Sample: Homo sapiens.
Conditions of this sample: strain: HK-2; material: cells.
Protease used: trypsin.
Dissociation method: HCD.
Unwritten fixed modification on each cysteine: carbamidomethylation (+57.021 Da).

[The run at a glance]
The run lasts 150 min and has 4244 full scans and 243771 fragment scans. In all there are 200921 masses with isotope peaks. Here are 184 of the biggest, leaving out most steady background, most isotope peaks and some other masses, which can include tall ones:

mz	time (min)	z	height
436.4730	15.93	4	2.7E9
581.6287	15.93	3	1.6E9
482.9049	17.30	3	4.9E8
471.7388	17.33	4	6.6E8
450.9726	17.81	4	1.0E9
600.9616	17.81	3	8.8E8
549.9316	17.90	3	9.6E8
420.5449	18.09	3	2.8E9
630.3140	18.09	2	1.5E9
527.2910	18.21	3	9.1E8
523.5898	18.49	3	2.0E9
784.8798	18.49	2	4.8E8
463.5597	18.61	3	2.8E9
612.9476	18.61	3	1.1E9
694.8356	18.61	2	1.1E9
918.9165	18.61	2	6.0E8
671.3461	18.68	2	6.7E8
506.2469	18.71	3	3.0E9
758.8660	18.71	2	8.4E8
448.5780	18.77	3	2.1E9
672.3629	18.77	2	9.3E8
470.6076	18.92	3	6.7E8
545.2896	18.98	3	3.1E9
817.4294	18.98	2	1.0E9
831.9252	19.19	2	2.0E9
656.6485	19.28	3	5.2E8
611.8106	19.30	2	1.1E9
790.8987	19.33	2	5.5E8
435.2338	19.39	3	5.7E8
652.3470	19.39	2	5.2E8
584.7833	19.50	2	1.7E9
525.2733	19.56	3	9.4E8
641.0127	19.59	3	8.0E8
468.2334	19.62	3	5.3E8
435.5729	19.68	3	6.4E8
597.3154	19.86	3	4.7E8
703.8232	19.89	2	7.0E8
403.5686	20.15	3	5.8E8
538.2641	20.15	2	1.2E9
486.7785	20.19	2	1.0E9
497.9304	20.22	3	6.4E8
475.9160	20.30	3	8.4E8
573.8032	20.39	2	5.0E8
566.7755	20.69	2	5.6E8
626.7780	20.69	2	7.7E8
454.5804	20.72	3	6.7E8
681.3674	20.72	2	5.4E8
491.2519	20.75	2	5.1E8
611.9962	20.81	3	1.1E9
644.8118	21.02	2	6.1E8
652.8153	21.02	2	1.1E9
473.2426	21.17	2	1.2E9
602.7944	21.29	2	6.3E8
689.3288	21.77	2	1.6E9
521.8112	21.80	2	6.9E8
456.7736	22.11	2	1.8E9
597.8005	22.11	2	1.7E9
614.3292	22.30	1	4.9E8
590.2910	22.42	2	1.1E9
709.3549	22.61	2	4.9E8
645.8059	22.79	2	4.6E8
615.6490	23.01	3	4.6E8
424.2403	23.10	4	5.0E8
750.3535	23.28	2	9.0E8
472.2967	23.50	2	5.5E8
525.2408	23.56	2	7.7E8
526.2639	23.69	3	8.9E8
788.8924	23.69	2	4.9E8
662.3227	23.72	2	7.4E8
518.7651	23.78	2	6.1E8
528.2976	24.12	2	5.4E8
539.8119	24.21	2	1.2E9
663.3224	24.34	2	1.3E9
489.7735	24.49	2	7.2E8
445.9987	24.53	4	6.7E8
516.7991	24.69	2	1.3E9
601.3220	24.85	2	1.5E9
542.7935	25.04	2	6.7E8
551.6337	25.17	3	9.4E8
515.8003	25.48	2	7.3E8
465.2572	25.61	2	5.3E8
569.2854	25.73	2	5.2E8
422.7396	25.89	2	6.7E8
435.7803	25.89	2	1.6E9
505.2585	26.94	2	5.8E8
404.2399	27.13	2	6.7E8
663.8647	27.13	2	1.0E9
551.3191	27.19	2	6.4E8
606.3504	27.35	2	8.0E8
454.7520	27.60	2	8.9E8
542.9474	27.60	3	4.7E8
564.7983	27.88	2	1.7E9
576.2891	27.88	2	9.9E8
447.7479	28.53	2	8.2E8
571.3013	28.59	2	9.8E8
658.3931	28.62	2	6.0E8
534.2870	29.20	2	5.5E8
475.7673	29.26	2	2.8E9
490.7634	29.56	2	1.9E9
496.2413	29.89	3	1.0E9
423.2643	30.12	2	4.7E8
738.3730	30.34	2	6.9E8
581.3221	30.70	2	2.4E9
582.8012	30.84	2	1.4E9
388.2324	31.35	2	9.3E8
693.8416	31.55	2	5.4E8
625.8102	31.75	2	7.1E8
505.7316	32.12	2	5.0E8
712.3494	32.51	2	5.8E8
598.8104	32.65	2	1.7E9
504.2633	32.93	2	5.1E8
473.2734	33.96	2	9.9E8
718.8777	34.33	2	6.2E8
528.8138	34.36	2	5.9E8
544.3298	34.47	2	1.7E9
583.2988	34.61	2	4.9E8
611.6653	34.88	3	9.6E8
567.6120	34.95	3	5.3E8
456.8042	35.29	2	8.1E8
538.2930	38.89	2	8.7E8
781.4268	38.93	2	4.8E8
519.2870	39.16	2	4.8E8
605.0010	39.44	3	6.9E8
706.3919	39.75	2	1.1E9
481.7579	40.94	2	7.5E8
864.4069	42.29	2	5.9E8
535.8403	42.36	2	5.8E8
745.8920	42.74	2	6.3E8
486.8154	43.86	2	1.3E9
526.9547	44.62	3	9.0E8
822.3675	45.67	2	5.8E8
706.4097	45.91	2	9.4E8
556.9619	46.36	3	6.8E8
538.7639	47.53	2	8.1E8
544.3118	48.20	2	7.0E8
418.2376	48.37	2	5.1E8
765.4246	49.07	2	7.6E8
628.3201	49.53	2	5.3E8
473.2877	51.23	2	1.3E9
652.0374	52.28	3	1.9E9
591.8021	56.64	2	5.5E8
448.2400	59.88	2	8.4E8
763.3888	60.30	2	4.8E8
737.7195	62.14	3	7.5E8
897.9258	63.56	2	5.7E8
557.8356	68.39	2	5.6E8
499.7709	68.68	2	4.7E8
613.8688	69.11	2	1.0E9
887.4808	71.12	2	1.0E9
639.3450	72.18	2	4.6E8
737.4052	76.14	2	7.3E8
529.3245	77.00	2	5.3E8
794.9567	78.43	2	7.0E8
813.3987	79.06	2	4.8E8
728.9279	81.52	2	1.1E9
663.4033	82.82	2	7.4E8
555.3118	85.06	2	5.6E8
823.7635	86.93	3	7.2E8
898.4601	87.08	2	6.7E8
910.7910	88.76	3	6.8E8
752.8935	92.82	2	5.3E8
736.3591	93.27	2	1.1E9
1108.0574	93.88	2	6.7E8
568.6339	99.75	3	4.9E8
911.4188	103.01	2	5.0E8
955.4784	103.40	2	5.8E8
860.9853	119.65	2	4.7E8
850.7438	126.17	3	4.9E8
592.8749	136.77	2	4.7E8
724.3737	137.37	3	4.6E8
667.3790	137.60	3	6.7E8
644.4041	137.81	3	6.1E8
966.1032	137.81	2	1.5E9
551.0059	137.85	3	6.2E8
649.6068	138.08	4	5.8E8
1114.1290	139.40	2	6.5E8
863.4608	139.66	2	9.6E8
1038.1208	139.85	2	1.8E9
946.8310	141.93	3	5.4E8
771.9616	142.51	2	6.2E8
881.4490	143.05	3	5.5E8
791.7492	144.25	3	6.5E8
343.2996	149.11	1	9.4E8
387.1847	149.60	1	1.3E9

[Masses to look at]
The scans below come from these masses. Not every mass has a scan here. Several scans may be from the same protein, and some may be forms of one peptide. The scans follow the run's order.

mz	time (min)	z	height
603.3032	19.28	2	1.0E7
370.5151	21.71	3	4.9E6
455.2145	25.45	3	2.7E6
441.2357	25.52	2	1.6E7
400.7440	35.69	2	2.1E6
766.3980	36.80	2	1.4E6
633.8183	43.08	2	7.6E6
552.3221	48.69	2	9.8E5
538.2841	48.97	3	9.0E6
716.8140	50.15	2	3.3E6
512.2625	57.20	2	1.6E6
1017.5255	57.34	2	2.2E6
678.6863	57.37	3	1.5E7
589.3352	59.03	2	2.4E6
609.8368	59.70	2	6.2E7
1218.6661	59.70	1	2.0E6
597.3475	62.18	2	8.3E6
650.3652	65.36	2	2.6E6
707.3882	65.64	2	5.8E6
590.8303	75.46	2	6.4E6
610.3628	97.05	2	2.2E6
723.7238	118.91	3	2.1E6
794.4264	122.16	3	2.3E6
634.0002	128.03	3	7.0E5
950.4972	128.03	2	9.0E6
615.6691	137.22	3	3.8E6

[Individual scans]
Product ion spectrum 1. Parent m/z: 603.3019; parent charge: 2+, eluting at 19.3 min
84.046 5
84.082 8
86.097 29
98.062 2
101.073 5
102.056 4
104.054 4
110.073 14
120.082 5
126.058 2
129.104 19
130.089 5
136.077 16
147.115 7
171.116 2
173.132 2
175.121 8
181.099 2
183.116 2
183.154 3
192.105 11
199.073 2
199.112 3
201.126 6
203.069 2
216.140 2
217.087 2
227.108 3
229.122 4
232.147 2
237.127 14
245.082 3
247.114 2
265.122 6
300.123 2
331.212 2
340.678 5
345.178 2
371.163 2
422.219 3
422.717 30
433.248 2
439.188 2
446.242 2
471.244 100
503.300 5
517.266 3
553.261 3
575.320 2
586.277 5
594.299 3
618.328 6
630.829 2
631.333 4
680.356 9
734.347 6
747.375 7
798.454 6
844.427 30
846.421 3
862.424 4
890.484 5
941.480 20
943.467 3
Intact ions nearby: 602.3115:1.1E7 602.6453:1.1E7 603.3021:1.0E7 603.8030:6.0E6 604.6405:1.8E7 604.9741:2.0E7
Peptide: YTPPEDLQSR (high, 99%)
Identified fragments:
175.121 → y1 +R
503.300 → y4 +LQS
618.328 → y5 +D
747.375 → y6 +E
844.427 → y7 +P
422.717 → y7++
941.480 → y8 +P
471.244 → y8++
265.122 → b2 +YT
247.114 → b2-H2O
237.127 → a2
594.299 → prec-H2O++
171.116 → internal TP-CO
181.099 → internal TP-H2O
199.112 → internal TP
201.126 → internal DL-CO
217.087 → internal ED-CO
227.108 → internal PE
229.122 → internal DL
245.082 → internal ED
439.188 → internal PPED
84.046 → imm E-H2O
86.097 → imm L/I
101.073 → imm Q
102.056 → imm E
136.077 → imm Y

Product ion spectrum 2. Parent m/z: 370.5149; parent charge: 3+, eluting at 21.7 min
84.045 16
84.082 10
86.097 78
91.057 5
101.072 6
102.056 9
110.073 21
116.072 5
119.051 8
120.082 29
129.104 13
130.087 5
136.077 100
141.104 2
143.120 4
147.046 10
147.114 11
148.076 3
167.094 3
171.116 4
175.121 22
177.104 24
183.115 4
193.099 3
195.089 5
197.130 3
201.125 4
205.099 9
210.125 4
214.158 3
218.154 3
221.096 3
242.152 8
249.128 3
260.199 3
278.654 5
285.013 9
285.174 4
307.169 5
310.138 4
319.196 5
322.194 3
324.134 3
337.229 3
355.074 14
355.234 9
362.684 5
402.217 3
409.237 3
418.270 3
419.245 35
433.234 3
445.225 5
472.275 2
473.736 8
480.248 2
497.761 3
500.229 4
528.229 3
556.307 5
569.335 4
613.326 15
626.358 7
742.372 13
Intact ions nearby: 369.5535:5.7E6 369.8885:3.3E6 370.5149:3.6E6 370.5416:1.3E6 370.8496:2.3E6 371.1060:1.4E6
Peptide: YGFEGHPFR (high, 99%)
Identified fragments:
175.121 → y1 +R
322.194 → y2 +F
419.245 → y3 +P
210.125 → y3++
556.307 → y4 +H
278.654 → y4++
613.326 → y5 +G
307.169 → y5++
742.372 → y6 +E
445.225 → y7++ +F
473.736 → y8++ +G
221.096 → b2 +YG
402.217 → y3-NH3
362.684 → y6-H2O++
193.099 → a2
167.094 → internal GH-CO
177.104 → internal GF-CO
195.089 → internal GH
205.099 → internal GF
324.134 → internal EGH
84.045 → imm E-H2O
102.056 → imm E
110.073 → imm H
120.082 → imm F
136.077 → imm Y

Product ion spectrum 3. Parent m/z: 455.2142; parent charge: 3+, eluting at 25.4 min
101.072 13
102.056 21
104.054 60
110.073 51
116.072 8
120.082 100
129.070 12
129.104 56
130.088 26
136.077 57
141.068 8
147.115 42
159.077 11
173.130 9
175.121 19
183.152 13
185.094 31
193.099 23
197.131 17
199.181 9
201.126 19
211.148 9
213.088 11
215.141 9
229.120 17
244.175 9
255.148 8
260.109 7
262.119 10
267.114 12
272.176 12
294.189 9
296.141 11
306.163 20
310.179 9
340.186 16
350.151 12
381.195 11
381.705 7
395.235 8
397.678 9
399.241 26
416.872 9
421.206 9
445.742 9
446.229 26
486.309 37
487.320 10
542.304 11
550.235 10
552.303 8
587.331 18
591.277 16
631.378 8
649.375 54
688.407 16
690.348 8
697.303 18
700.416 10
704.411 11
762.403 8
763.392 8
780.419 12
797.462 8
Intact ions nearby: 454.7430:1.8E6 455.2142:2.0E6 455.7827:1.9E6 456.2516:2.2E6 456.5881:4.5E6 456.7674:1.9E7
Peptide: DPNEFAVHCFK (medium, 80%)
Identified fragments:
147.115 → y1 +K
294.189 → y2 +F
591.277 → y4 +HC
296.141 → y4++
690.348 → y5 +V
381.195 → y6++ +A
416.872 → y10+++
213.088 → b2 +DP
129.104 → y1-H2O
130.088 → y1-NH3
185.094 → a2
102.056 → imm E
110.073 → imm H
120.082 → imm F

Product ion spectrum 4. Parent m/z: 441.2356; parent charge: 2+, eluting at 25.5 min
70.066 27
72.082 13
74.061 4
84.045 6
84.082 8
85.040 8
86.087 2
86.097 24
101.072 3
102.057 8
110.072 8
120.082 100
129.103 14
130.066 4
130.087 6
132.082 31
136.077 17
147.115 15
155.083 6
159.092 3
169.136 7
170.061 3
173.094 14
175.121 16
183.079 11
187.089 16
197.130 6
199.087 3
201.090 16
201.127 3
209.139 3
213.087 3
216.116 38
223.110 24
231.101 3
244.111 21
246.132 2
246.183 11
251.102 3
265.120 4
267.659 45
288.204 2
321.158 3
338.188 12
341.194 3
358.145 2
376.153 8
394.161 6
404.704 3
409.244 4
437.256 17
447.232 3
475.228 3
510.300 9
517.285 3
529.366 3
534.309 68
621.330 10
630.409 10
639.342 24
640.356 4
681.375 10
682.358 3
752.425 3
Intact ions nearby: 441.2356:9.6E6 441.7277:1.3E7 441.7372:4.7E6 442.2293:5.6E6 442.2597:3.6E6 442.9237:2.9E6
Peptide: EAFPVYR (high, 98%)
Identified fragments:
175.121 → y1 +R
338.188 → y2 +Y
437.256 → y3 +V
534.309 → y4 +P
267.659 → y4++
681.375 → y5 +F
341.194 → y5++
752.425 → y6 +A
201.090 → b2 +EA
321.158 → y2-NH3
517.285 → y4-NH3
183.079 → b2-H2O
102.057 → a1
173.094 → a2
169.136 → internal PV-CO
197.130 → internal PV
70.066 → imm P
72.082 → imm V
84.045 → imm E-H2O
120.082 → imm F
136.077 → imm Y

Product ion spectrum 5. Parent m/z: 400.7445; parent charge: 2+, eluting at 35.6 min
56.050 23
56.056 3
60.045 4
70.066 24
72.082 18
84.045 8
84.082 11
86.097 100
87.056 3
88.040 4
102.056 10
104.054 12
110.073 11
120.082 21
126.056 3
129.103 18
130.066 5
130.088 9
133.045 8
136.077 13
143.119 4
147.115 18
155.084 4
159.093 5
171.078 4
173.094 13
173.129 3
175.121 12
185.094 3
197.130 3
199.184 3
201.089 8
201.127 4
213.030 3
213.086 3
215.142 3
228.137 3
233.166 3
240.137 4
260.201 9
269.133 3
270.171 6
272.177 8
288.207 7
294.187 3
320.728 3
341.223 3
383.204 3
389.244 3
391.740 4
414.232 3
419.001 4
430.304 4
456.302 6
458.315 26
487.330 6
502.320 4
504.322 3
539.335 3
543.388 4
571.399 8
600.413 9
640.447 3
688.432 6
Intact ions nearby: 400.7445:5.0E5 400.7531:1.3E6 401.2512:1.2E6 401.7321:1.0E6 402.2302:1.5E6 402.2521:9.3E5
Peptide: CPLGLLK (medium, 75%)
Identified fragments:
147.115 → y1 +K
260.201 → y2 +L
430.304 → y4 +GL
543.388 → y5 +L
640.447 → y6 +P
320.728 → y6++
129.103 → y1-H2O
130.088 → y1-NH3
133.045 → a1
391.740 → prec-H2O++
70.066 → imm P
84.082 → imm K-NH3
86.097 → imm L/I

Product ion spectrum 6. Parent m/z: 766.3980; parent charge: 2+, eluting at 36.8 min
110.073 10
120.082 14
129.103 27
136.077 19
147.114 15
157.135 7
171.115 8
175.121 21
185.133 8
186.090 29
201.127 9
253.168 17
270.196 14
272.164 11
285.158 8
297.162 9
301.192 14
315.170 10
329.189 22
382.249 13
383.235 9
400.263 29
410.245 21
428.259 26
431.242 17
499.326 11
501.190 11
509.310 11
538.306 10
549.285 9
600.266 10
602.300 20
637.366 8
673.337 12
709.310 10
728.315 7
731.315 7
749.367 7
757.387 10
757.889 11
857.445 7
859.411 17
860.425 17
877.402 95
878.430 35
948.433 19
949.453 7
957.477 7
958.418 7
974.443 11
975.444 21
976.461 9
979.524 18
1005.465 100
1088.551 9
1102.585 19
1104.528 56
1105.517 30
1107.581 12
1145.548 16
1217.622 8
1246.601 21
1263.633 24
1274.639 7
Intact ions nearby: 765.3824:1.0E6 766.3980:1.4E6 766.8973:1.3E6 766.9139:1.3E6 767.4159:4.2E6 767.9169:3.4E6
Peptide: VGTGLVGAPACGDVMK (high, 99%)
Identified fragments:
147.114 → y1 +K
549.285 → y5
709.310 → y6 +C
877.402 → y8 +PA
948.433 → y9 +A
1005.465 → y10 +G
1104.528 → y11 +V
1217.622 → y12 +L
1274.639 → y13 +G
315.170 → b4
428.259 → b5 +L
297.162 → b4-H2O
410.245 → b5-H2O
509.310 → b6-H2O
637.366 → b8-H2O
129.103 → a2
400.263 → a5
757.387 → prec-H2O++
757.889 → prec-NH3++
272.164 → internal TGL

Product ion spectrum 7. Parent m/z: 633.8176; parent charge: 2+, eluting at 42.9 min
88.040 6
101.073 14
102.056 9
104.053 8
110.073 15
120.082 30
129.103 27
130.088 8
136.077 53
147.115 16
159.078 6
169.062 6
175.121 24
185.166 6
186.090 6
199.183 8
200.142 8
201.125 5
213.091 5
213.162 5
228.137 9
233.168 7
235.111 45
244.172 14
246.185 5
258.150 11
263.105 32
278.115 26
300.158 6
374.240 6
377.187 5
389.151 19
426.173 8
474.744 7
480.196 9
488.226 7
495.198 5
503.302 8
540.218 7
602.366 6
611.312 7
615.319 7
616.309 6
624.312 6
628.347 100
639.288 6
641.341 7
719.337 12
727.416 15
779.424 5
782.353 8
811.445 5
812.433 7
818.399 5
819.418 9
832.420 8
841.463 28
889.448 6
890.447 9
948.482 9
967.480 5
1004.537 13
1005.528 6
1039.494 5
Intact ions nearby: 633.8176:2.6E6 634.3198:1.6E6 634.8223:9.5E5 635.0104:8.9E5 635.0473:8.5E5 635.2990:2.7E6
Peptide: DFYNVPIQDR (high, 99%)
Identified fragments:
175.121 → y1 +R
628.347 → y5
727.416 → y6 +V
841.463 → y7 +N
1004.537 → y8 +Y
263.105 → b2 +DF
426.173 → b3 +Y
540.218 → b4 +N
639.288 → b5 +V
611.312 → y5-NH3
88.040 → a1
235.111 → a2
278.115 → internal YN
377.187 → internal YNV
101.073 → imm Q
120.082 → imm F
136.077 → imm Y

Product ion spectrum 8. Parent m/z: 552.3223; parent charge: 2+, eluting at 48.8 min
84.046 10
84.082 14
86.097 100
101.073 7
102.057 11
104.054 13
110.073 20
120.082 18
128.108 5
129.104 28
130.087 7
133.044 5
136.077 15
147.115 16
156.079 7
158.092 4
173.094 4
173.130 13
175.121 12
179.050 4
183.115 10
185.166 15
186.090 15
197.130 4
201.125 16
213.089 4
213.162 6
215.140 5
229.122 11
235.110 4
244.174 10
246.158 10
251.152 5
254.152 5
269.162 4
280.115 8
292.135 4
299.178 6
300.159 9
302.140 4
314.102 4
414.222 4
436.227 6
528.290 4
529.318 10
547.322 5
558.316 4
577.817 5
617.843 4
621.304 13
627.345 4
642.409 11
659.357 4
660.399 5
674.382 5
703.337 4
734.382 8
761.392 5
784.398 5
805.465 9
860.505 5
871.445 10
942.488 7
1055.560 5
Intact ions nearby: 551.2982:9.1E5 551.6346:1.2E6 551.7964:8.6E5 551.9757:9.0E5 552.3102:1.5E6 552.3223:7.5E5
Peptide: ANLYISGLPR (very low, 35%)
Identified fragments:
175.121 → y1 +R
529.318 → y5
805.465 → y7 +YI
186.090 → b2 +AN
158.092 → a2
86.097 → imm L/I
136.077 → imm Y

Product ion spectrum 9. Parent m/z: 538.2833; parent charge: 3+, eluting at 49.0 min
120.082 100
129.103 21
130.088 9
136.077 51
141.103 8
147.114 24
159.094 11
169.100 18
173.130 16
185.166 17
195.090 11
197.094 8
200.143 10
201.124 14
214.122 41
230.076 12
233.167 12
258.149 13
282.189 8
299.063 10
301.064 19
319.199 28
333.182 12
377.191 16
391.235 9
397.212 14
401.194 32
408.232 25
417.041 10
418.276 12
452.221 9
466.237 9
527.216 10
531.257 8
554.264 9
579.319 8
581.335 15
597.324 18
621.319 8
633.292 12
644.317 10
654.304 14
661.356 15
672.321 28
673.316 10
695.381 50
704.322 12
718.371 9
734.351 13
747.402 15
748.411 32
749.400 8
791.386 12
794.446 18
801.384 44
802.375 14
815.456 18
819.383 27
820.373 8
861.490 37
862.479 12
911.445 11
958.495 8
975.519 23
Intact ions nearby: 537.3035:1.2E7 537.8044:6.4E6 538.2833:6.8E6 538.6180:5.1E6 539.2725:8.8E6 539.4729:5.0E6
Peptide: GHSLGYGFVNYVTAK (high, 99%)
Identified fragments:
147.114 → y1 +K
319.199 → y3 +TA
418.276 → y4 +V
581.335 → y5 +Y
695.381 → y6 +N
794.446 → y7 +V
195.090 → b2 +GH
452.221 → b5 +SLG
672.321 → b7 +YG
819.383 → b8 +F
129.103 → y1-H2O
130.088 → y1-NH3
200.143 → y2-H2O
201.124 → y2-NH3
377.191 → b4-H2O
654.304 → b7-H2O
801.384 → b8-H2O
401.194 → b8-H2O++
644.317 → a7
791.386 → a8
214.122 → internal VN
258.149 → internal SLG
120.082 → imm F
136.077 → imm Y

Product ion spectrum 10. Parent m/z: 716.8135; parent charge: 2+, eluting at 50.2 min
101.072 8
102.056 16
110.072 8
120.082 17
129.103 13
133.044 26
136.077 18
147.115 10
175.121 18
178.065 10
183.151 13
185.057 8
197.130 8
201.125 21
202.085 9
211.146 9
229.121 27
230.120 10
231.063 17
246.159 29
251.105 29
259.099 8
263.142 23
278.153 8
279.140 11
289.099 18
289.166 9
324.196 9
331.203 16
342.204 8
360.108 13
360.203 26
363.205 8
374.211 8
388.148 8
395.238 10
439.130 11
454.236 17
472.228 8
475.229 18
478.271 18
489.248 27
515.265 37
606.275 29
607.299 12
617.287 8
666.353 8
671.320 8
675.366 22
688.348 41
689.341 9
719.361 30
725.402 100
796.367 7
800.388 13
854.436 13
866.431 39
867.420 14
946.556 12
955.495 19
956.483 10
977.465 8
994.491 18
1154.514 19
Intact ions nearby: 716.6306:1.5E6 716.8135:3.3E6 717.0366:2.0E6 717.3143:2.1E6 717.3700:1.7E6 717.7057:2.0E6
Peptide: DYCQFLMDQGR (high, 99%)
Identified fragments:
175.121 → y1 +R
360.203 → y3 +QG
475.229 → y4 +D
606.275 → y5 +M
719.361 → y6 +L
866.431 → y7 +F
994.491 → y8 +Q
1154.514 → y9 +C
439.130 → b3 +DYC
977.465 → y8-NH3
251.105 → a2
101.072 → imm Q
120.082 → imm F
133.044 → imm C(cam)
136.077 → imm Y

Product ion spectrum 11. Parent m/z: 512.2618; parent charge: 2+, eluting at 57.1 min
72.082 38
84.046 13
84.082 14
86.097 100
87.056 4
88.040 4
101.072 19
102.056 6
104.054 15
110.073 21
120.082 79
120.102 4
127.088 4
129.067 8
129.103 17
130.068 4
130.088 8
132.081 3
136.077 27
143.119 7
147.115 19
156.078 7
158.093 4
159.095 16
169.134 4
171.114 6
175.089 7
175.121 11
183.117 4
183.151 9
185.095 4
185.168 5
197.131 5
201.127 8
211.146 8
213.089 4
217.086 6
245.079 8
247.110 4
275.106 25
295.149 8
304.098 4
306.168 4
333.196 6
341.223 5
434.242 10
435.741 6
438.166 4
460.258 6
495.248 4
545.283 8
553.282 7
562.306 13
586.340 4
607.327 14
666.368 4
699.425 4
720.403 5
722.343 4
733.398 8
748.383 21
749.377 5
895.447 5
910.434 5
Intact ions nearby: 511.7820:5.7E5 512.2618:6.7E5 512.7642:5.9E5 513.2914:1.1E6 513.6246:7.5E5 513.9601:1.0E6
Peptide: GAFWQTWK (high, 99%)
Identified fragments:
147.115 → y1 +K
333.196 → y2 +W
434.242 → y3 +T
562.306 → y4 +Q
748.383 → y5 +W
895.447 → y6 +F
129.067 → b2 +GA
129.103 → y1-H2O
130.088 → y1-NH3
545.283 → y4-NH3
101.072 → a2
84.046 → imm Q-NH3
84.082 → imm K-NH3
120.082 → imm F
159.095 → imm W

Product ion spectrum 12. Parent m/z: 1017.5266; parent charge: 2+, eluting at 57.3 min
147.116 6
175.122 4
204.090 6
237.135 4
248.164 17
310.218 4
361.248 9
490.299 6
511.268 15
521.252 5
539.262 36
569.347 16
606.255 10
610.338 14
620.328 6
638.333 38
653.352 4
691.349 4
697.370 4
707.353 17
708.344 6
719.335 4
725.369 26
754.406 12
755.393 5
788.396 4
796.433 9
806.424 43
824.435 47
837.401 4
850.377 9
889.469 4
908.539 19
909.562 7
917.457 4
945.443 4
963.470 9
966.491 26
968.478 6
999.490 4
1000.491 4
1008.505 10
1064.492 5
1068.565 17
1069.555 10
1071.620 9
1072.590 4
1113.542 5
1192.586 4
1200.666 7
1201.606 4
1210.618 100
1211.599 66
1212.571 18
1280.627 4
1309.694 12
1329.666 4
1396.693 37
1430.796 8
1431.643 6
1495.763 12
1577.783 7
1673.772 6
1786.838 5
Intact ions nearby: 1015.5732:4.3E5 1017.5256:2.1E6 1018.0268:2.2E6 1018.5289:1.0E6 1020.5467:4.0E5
Peptide: VTGSGHVSVPFPDTYEITK (high, 99%)
Identified fragments:
147.116 → y1 +K
248.164 → y2 +T
361.248 → y3 +I
490.299 → y4 +E
653.352 → y5 +Y
754.406 → y6 +T
966.491 → y8 +PD
1113.542 → y9 +F
1210.618 → y10 +P
1309.694 → y11 +V
1396.693 → y12 +S
1495.763 → y13 +V
917.457 → y17++
539.262 → b6
638.333 → b7 +V
725.369 → b8 +S
824.435 → b9 +V
1068.565 → b11 +PF
1280.627 → b13 +PD
691.349 → b14++ +T
1673.772 → b16 +YE
837.401 → b16++
1786.838 → b17 +I
1192.586 → y10-H2O
521.252 → b6-H2O
620.328 → b7-H2O
707.353 → b8-H2O
806.424 → b9-H2O
511.268 → a6
610.338 → a7
697.370 → a8
796.433 → a9
1008.505 → prec-H2O++
237.135 → internal HV
719.335 → internal PDTYEI

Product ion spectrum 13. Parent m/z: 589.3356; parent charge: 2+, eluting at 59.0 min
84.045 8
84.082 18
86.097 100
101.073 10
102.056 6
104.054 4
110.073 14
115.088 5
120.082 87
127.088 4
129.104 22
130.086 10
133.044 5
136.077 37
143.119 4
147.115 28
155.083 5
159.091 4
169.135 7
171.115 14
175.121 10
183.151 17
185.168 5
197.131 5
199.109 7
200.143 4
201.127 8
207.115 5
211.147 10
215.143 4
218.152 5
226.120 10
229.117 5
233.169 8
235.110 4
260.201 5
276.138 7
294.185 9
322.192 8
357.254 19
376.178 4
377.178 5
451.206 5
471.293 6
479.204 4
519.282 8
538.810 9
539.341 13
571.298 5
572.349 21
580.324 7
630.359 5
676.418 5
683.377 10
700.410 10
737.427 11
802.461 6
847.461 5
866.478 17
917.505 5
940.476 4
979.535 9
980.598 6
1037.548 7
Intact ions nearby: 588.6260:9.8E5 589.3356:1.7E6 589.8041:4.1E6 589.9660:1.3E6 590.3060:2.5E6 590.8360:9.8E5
Peptide: TPIESAVSVFK (high, 99%)
Identified fragments:
147.115 → y1 +K
294.185 → y2 +F
737.427 → y7
866.478 → y8 +E
538.810 → y10++ +PI
199.109 → b2 +TP
129.104 → y1-H2O
130.086 → y1-NH3
171.115 → a2
580.324 → prec-H2O++
183.151 → internal PI-CO
211.147 → internal PI
84.045 → imm E-H2O
84.082 → imm K-NH3
86.097 → imm L/I
102.056 → imm E
120.082 → imm F

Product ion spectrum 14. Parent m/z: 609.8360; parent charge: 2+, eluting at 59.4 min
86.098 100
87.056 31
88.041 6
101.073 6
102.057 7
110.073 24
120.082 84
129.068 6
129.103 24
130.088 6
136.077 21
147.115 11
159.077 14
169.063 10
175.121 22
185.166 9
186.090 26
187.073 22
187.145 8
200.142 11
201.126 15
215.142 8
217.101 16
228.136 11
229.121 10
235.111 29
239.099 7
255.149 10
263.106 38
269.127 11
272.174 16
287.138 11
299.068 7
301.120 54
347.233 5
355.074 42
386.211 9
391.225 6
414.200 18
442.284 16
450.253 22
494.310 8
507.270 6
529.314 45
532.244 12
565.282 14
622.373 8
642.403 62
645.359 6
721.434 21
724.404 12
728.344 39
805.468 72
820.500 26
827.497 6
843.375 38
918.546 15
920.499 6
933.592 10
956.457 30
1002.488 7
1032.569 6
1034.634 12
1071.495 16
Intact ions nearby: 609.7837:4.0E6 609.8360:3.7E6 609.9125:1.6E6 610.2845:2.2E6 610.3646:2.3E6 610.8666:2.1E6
Peptide: DANLYISGLPR (high, 99%)
Identified fragments:
175.121 → y1 +R
272.174 → y2 +P
442.284 → y4 +GL
529.314 → y5 +S
642.403 → y6 +I
805.468 → y7 +Y
918.546 → y8 +L
187.073 → b2 +DA
301.120 → b3 +N
414.200 → b4 +L
255.149 → y2-NH3
169.063 → b2-H2O
88.041 → a1
159.077 → a2
386.211 → a4
86.098 → imm L/I
87.056 → imm N
136.077 → imm Y
Probable second peptide in the scan: GQTLVVQFTVK (2+), giving y1 147.115, b2 186.090, b3 287.138, y3 347.233, y6 721.434, y7 820.500, y8 933.592, y9 1034.634

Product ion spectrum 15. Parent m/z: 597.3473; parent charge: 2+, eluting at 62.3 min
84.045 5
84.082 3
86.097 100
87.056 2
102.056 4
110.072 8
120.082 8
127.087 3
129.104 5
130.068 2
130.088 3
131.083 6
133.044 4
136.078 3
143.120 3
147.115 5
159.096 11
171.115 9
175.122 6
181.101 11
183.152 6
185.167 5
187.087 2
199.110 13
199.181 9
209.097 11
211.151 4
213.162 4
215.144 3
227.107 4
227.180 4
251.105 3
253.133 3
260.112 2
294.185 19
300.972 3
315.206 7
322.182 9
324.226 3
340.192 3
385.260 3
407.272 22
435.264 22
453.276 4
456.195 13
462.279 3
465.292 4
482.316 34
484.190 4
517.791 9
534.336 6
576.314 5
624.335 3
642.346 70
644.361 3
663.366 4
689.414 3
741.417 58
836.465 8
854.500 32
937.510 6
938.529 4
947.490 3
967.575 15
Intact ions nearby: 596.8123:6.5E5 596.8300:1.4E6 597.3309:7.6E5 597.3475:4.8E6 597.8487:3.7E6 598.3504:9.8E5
Peptide: EPILVCPPLR (high, 99%)
Identified fragments:
175.122 → y1 +R
385.260 → y3 +PL
482.316 → y4 +P
642.346 → y5 +C
741.417 → y6 +V
854.500 → y7 +L
967.575 → y8 +I
227.107 → b2 +EP
340.192 → b3 +I
453.276 → b4 +L
465.292 → y4-NH3
209.097 → b2-H2O
322.182 → b3-H2O
435.264 → b4-H2O
534.336 → b5-H2O
102.056 → a1
199.110 → a2
185.167 → internal LV-CO
199.181 → internal IL-CO
213.162 → internal LV
227.180 → internal IL
260.112 → internal VC
84.045 → imm E-H2O
86.097 → imm L/I
133.044 → imm C(cam)

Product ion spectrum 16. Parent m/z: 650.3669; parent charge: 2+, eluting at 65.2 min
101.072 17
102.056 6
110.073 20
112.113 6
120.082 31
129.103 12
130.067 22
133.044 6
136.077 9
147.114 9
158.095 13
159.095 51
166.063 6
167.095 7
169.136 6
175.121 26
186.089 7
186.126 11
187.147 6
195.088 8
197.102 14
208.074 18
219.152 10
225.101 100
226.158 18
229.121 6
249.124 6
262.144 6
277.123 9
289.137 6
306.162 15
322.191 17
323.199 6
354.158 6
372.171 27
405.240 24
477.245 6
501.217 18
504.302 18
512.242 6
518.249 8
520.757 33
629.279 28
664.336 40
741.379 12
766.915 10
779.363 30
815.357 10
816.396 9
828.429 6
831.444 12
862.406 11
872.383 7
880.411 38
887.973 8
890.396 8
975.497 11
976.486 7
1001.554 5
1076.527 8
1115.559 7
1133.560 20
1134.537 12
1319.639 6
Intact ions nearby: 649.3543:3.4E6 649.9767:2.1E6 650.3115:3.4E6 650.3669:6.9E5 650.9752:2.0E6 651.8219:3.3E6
Peptide: NALNQVVLWDK (very low, 35%)
Identified fragments:
147.114 → y1 +K
262.144 → y2 +D
1001.554 → y8
186.089 → b2 +NA
129.103 → y1-H2O
158.095 → a2
101.072 → imm Q

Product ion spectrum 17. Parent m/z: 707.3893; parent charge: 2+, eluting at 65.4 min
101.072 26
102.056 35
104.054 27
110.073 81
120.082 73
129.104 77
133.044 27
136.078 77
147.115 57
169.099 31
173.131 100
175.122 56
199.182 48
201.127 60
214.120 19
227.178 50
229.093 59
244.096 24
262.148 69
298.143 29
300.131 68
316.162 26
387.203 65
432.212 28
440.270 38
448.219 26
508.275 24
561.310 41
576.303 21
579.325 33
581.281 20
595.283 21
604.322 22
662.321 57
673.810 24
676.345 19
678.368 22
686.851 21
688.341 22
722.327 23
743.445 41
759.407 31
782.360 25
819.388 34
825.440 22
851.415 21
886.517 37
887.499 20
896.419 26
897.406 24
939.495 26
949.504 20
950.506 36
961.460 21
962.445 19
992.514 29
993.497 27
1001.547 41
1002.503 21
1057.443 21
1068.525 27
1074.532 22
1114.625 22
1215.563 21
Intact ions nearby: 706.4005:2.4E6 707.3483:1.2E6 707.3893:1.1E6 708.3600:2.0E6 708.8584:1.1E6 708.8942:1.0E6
Peptide: NNALNQVVLWDK (high, 99%)
Identified fragments:
147.115 → y1 +K
448.219 → y3 +WD
561.310 → y4 +L
887.499 → y7 +QVV
1001.547 → y8 +N
1114.625 → y9 +L
229.093 → b2 +NN
300.131 → b3 +A
129.104 → y1-H2O
949.504 → b9-NH3
101.072 → imm Q

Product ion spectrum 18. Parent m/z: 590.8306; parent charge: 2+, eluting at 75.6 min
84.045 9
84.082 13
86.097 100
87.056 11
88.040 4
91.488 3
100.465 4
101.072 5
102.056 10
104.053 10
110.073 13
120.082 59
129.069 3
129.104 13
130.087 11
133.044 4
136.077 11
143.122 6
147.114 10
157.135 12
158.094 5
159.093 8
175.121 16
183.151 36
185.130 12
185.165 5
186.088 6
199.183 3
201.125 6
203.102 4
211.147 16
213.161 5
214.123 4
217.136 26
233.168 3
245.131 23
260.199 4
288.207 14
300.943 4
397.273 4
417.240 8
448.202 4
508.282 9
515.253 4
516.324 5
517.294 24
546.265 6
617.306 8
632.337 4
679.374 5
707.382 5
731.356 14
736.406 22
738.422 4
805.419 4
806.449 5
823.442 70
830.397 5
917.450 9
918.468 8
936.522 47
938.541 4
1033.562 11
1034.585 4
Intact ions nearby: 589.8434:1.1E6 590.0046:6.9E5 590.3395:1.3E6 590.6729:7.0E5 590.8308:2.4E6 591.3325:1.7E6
Peptide: FPLSGYVELR (high, 99%)
Identified fragments:
175.121 → y1 +R
288.207 → y2 +L
516.324 → y4 +VE
679.374 → y5 +Y
736.406 → y6 +G
823.442 → y7 +S
936.522 → y8 +L
1033.562 → y9 +P
517.294 → y9++
245.131 → b2 +FP
158.094 → y1-NH3
805.419 → y7-H2O
508.282 → y9-H2O++
217.136 → a2
183.151 → internal PL-CO
201.125 → internal LS
211.147 → internal PL
84.045 → imm E-H2O
86.097 → imm L/I
102.056 → imm E
120.082 → imm F
136.077 → imm Y

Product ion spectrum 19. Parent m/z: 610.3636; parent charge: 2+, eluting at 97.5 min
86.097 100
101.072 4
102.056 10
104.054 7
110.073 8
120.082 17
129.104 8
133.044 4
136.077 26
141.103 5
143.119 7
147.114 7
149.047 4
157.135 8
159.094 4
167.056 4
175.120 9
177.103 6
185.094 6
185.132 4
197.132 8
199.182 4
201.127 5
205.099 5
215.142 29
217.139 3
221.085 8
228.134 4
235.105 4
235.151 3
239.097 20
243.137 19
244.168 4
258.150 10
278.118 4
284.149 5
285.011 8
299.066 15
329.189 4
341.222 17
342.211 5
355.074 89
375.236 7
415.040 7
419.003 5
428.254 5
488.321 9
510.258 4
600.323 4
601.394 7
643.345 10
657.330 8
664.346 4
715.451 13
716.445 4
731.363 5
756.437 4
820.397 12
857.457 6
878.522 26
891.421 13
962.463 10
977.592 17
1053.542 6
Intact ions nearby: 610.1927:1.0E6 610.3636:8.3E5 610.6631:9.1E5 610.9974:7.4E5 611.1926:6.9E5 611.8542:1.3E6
Peptide: EIVYNLLSLR (high, 99%)
Identified fragments:
175.120 → y1 +R
375.236 → y3 +SL
488.321 → y4 +L
601.394 → y5 +L
715.451 → y6 +N
878.522 → y7 +Y
977.592 → y8 +V
243.137 → b2 +EI
342.211 → b3 +V
102.056 → a1
215.142 → a2
341.222 → internal NLL
428.254 → internal NLLS
86.097 → imm L/I
136.077 → imm Y

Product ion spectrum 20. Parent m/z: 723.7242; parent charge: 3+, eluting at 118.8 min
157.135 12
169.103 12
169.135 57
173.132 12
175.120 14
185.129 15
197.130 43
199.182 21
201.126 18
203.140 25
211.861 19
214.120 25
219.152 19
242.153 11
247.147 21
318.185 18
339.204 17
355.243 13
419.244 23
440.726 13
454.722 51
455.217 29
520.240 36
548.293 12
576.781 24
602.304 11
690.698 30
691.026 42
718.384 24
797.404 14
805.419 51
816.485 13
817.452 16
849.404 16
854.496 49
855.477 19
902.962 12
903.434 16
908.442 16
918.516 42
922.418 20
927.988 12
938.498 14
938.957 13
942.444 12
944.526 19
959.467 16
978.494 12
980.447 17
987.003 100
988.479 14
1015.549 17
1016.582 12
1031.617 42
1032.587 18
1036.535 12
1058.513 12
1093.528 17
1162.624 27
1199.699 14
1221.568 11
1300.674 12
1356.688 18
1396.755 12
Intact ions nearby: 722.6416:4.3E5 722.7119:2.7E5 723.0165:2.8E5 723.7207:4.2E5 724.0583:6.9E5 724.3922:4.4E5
Peptide: VPPATAFEGHMLLSGLEPFR (high, 99%)
Identified fragments:
175.120 → y1 +R
419.244 → y3 +PF
548.293 → y4 +E
718.384 → y6 +GL
805.419 → y7 +S
918.516 → y8 +L
1162.624 → y10 +ML
1356.688 → y12 +GH
902.962 → y16++
938.498 → y17++ +A
987.003 → y18++ +P
197.130 → b2 +VP
978.494 → y18-NH3++
169.135 → a2

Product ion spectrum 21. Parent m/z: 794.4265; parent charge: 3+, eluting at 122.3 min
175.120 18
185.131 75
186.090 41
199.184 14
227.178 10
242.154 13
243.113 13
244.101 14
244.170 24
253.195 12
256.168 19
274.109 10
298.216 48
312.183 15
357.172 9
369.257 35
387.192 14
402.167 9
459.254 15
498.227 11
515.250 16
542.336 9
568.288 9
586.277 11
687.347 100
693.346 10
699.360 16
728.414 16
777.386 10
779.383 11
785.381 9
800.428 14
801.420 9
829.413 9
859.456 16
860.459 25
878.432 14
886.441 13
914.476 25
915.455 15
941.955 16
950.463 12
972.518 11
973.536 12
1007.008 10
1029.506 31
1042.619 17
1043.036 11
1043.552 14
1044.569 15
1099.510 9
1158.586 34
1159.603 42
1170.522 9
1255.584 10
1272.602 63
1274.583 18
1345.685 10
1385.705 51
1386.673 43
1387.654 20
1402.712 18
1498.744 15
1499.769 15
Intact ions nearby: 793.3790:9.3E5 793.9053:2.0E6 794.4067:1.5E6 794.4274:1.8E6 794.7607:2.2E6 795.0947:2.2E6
Peptide: LAIALQDSAIINEDNLPMFHR (high, 99%)
Identified fragments:
175.120 → y1 +R
312.183 → y2 +H
459.254 → y3 +F
687.347 → y5 +PM
800.428 → y6 +L
914.476 → y7 +N
1029.506 → y8 +D
515.250 → y8++
1272.602 → y10 +NE
1385.705 → y11 +I
693.346 → y11++
1498.744 → y12 +I
785.381 → y13++ +A
886.441 → y15++ +DS
950.463 → y16++ +Q
1007.008 → y17++ +L
185.131 → b2 +LA
298.216 → b3 +I
369.257 → b4 +A
1255.584 → y10-NH3
941.955 → y16-NH3++
199.184 → internal II-CO
227.178 → internal II
242.154 → internal LQ
256.168 → internal AIA
274.109 → internal DSA
387.192 → internal DSAI
402.167 → internal QDSA

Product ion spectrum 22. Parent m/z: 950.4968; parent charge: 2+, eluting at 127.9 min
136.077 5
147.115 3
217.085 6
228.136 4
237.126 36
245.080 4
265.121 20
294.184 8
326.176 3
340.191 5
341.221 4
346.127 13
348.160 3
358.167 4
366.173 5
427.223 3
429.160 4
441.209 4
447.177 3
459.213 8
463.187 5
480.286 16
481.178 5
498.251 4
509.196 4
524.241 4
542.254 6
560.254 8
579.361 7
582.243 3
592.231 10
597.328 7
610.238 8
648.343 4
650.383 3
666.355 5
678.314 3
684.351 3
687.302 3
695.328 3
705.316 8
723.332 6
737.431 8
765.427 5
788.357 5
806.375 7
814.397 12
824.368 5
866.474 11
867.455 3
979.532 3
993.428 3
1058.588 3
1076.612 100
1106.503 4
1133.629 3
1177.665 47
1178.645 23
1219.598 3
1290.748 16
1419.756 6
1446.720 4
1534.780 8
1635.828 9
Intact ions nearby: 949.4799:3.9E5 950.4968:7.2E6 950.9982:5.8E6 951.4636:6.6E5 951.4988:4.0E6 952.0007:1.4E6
Compared with scan 13, this peptide measures about 722.32 Da heavier. Recurring here: that scan's y1, y2, y7 and y8.
Peptide: TYTDELTPIESAVSVFK (high, 99%)
Identified fragments:
147.115 → y1 +K
294.184 → y2 +F
480.286 → y4 +SV
579.361 → y5 +V
650.383 → y6 +A
737.431 → y7 +S
866.474 → y8 +E
979.532 → y9 +I
1076.612 → y10 +P
1177.665 → y11 +T
1290.748 → y12 +L
1419.756 → y13 +E
1534.780 → y14 +D
1635.828 → y15 +T
265.121 → b2 +TY
366.173 → b3 +T
610.238 → b5 +DE
723.332 → b6 +L
824.368 → b7 +T
1058.588 → y10-H2O
348.160 → b3-H2O
463.187 → b4-H2O
592.231 → b5-H2O
705.316 → b6-H2O
806.375 → b7-H2O
237.126 → a2
582.243 → a5
695.328 → a6
217.085 → internal TD
245.080 → internal DE
340.191 → internal PIE
346.127 → internal TDE
358.167 → internal DEL
427.223 → internal PIES
459.213 → internal TDEL
509.196 → internal YTDE
597.328 → internal PIESAV
136.077 → imm Y

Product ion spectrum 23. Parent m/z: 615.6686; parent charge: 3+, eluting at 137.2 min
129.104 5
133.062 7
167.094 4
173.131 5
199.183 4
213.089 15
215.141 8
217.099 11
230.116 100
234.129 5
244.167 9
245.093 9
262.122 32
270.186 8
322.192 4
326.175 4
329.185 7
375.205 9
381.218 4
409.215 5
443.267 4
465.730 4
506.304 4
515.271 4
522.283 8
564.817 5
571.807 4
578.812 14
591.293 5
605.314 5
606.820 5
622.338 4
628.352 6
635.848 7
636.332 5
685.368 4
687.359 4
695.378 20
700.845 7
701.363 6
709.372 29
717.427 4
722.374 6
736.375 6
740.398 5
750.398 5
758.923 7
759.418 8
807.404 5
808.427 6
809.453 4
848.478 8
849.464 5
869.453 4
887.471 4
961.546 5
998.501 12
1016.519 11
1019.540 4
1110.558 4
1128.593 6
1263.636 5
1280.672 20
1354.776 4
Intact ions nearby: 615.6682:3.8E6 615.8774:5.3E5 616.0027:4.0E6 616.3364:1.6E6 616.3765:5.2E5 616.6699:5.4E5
Peptide: FNLLAHLADDLGHVVPN (high, 99%)
Identified fragments:
133.062 → y1 +N
230.116 → y2 +P
329.185 → y3 +V
622.338 → y6 +GHV
849.464 → y16++
262.122 → b2 +FN
375.205 → b3 +L
1110.558 → b10
1280.672 → b12 +LG
709.372 → b13++ +H
808.427 → b15++ +VV
213.089 → y2-NH3
605.314 → y6-NH3
245.093 → b2-NH3
1263.636 → b12-NH3
700.845 → b13-NH3++
750.398 → b14-NH3++
234.129 → a2
322.192 → internal LAH

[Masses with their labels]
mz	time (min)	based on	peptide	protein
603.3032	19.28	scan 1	YTPPEDLQSR	MRPL50
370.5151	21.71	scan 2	YGFEGHPFR	NDUFS3
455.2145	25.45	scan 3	DPNEFAVHCFK (uncertain)	EFR3A, if the peptide is right
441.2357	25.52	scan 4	EAFPVYR	NDUFS3
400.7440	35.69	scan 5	CPLGLLK (uncertain)	CRIM1, if the peptide is right
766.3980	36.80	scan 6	VGTGLVGAPACGDVMK	ISCU
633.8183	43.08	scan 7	DFYNVPIQDR	MRPL50
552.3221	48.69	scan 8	ANLYISGLPR (only a guess)	ELAVL1, if the peptide is right
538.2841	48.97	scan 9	GHSLGYGFVNYVTAK	ELAVL1
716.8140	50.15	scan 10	DYCQFLMDQGR	XAB2
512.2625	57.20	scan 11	GAFWQTWK	XAB2
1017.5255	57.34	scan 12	VTGSGHVSVPFPDTYEITK	SPCS3
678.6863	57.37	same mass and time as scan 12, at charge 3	VTGSGHVSVPFPDTYEITK	SPCS3
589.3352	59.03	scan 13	TPIESAVSVFK	NDUFS3
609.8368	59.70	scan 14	DANLYISGLPR	ELAVL1
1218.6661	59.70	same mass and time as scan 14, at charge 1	DANLYISGLPR	ELAVL1
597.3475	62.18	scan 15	EPILVCPPLR	MRPL50
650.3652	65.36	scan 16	NALNQVVLWDK (only a guess)	SPCS3, if the peptide is right
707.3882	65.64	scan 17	NNALNQVVLWDK	SPCS3
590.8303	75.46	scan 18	FPLSGYVELR	NDUFS3
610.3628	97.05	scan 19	EIVYNLLSLR	NDUFS3
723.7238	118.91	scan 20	VPPATAFEGHMLLSGLEPFR	MTR
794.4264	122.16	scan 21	LAIALQDSAIINEDNLPMFHR	EFR3A
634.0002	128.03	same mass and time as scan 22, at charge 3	TYTDELTPIESAVSVFK	NDUFS3
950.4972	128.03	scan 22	TYTDELTPIESAVSVFK	NDUFS3
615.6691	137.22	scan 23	FNLLAHLADDLGHVVPN	MRPL50

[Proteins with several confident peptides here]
- Scans 1, 7, 15 and 23: 4 peptides of Large ribosomal subunit protein mL50 (MRPL50, Q8N5N7). These scans cover residues 47-56, 60-69, 98-114 and 128-137 of its 158 residues.
- Scans 2, 4, 13, 18, 19 and 22: 6 peptides of NADH dehydrogenase [ubiquinone] iron-sulfur protein 3, mitochondrial (NDUFS3, O75489). These scans cover residues 127-136, 145-161, 191-199, 202-211 and 240-246 of its 264 residues.
- Scans 9 and 14: 2 peptides of ELAV-like protein 1 (ELAVL1, Q15717). These scans cover residues 58-72 and 105-115 of its 326 residues. Scan 8 may belong here too.
- Scans 10 and 11: 2 peptides of Pre-mRNA-splicing factor SYF1 (XAB2, Q9HCS7). These scans cover residues 115-125 and 701-708 of its 855 residues.
- Scans 12 and 17: 2 peptides of Signal peptidase complex subunit 3 (SPCS3, P61009). These scans cover residues 97-108 and 160-178 of its 180 residues. Scan 16 may belong here too.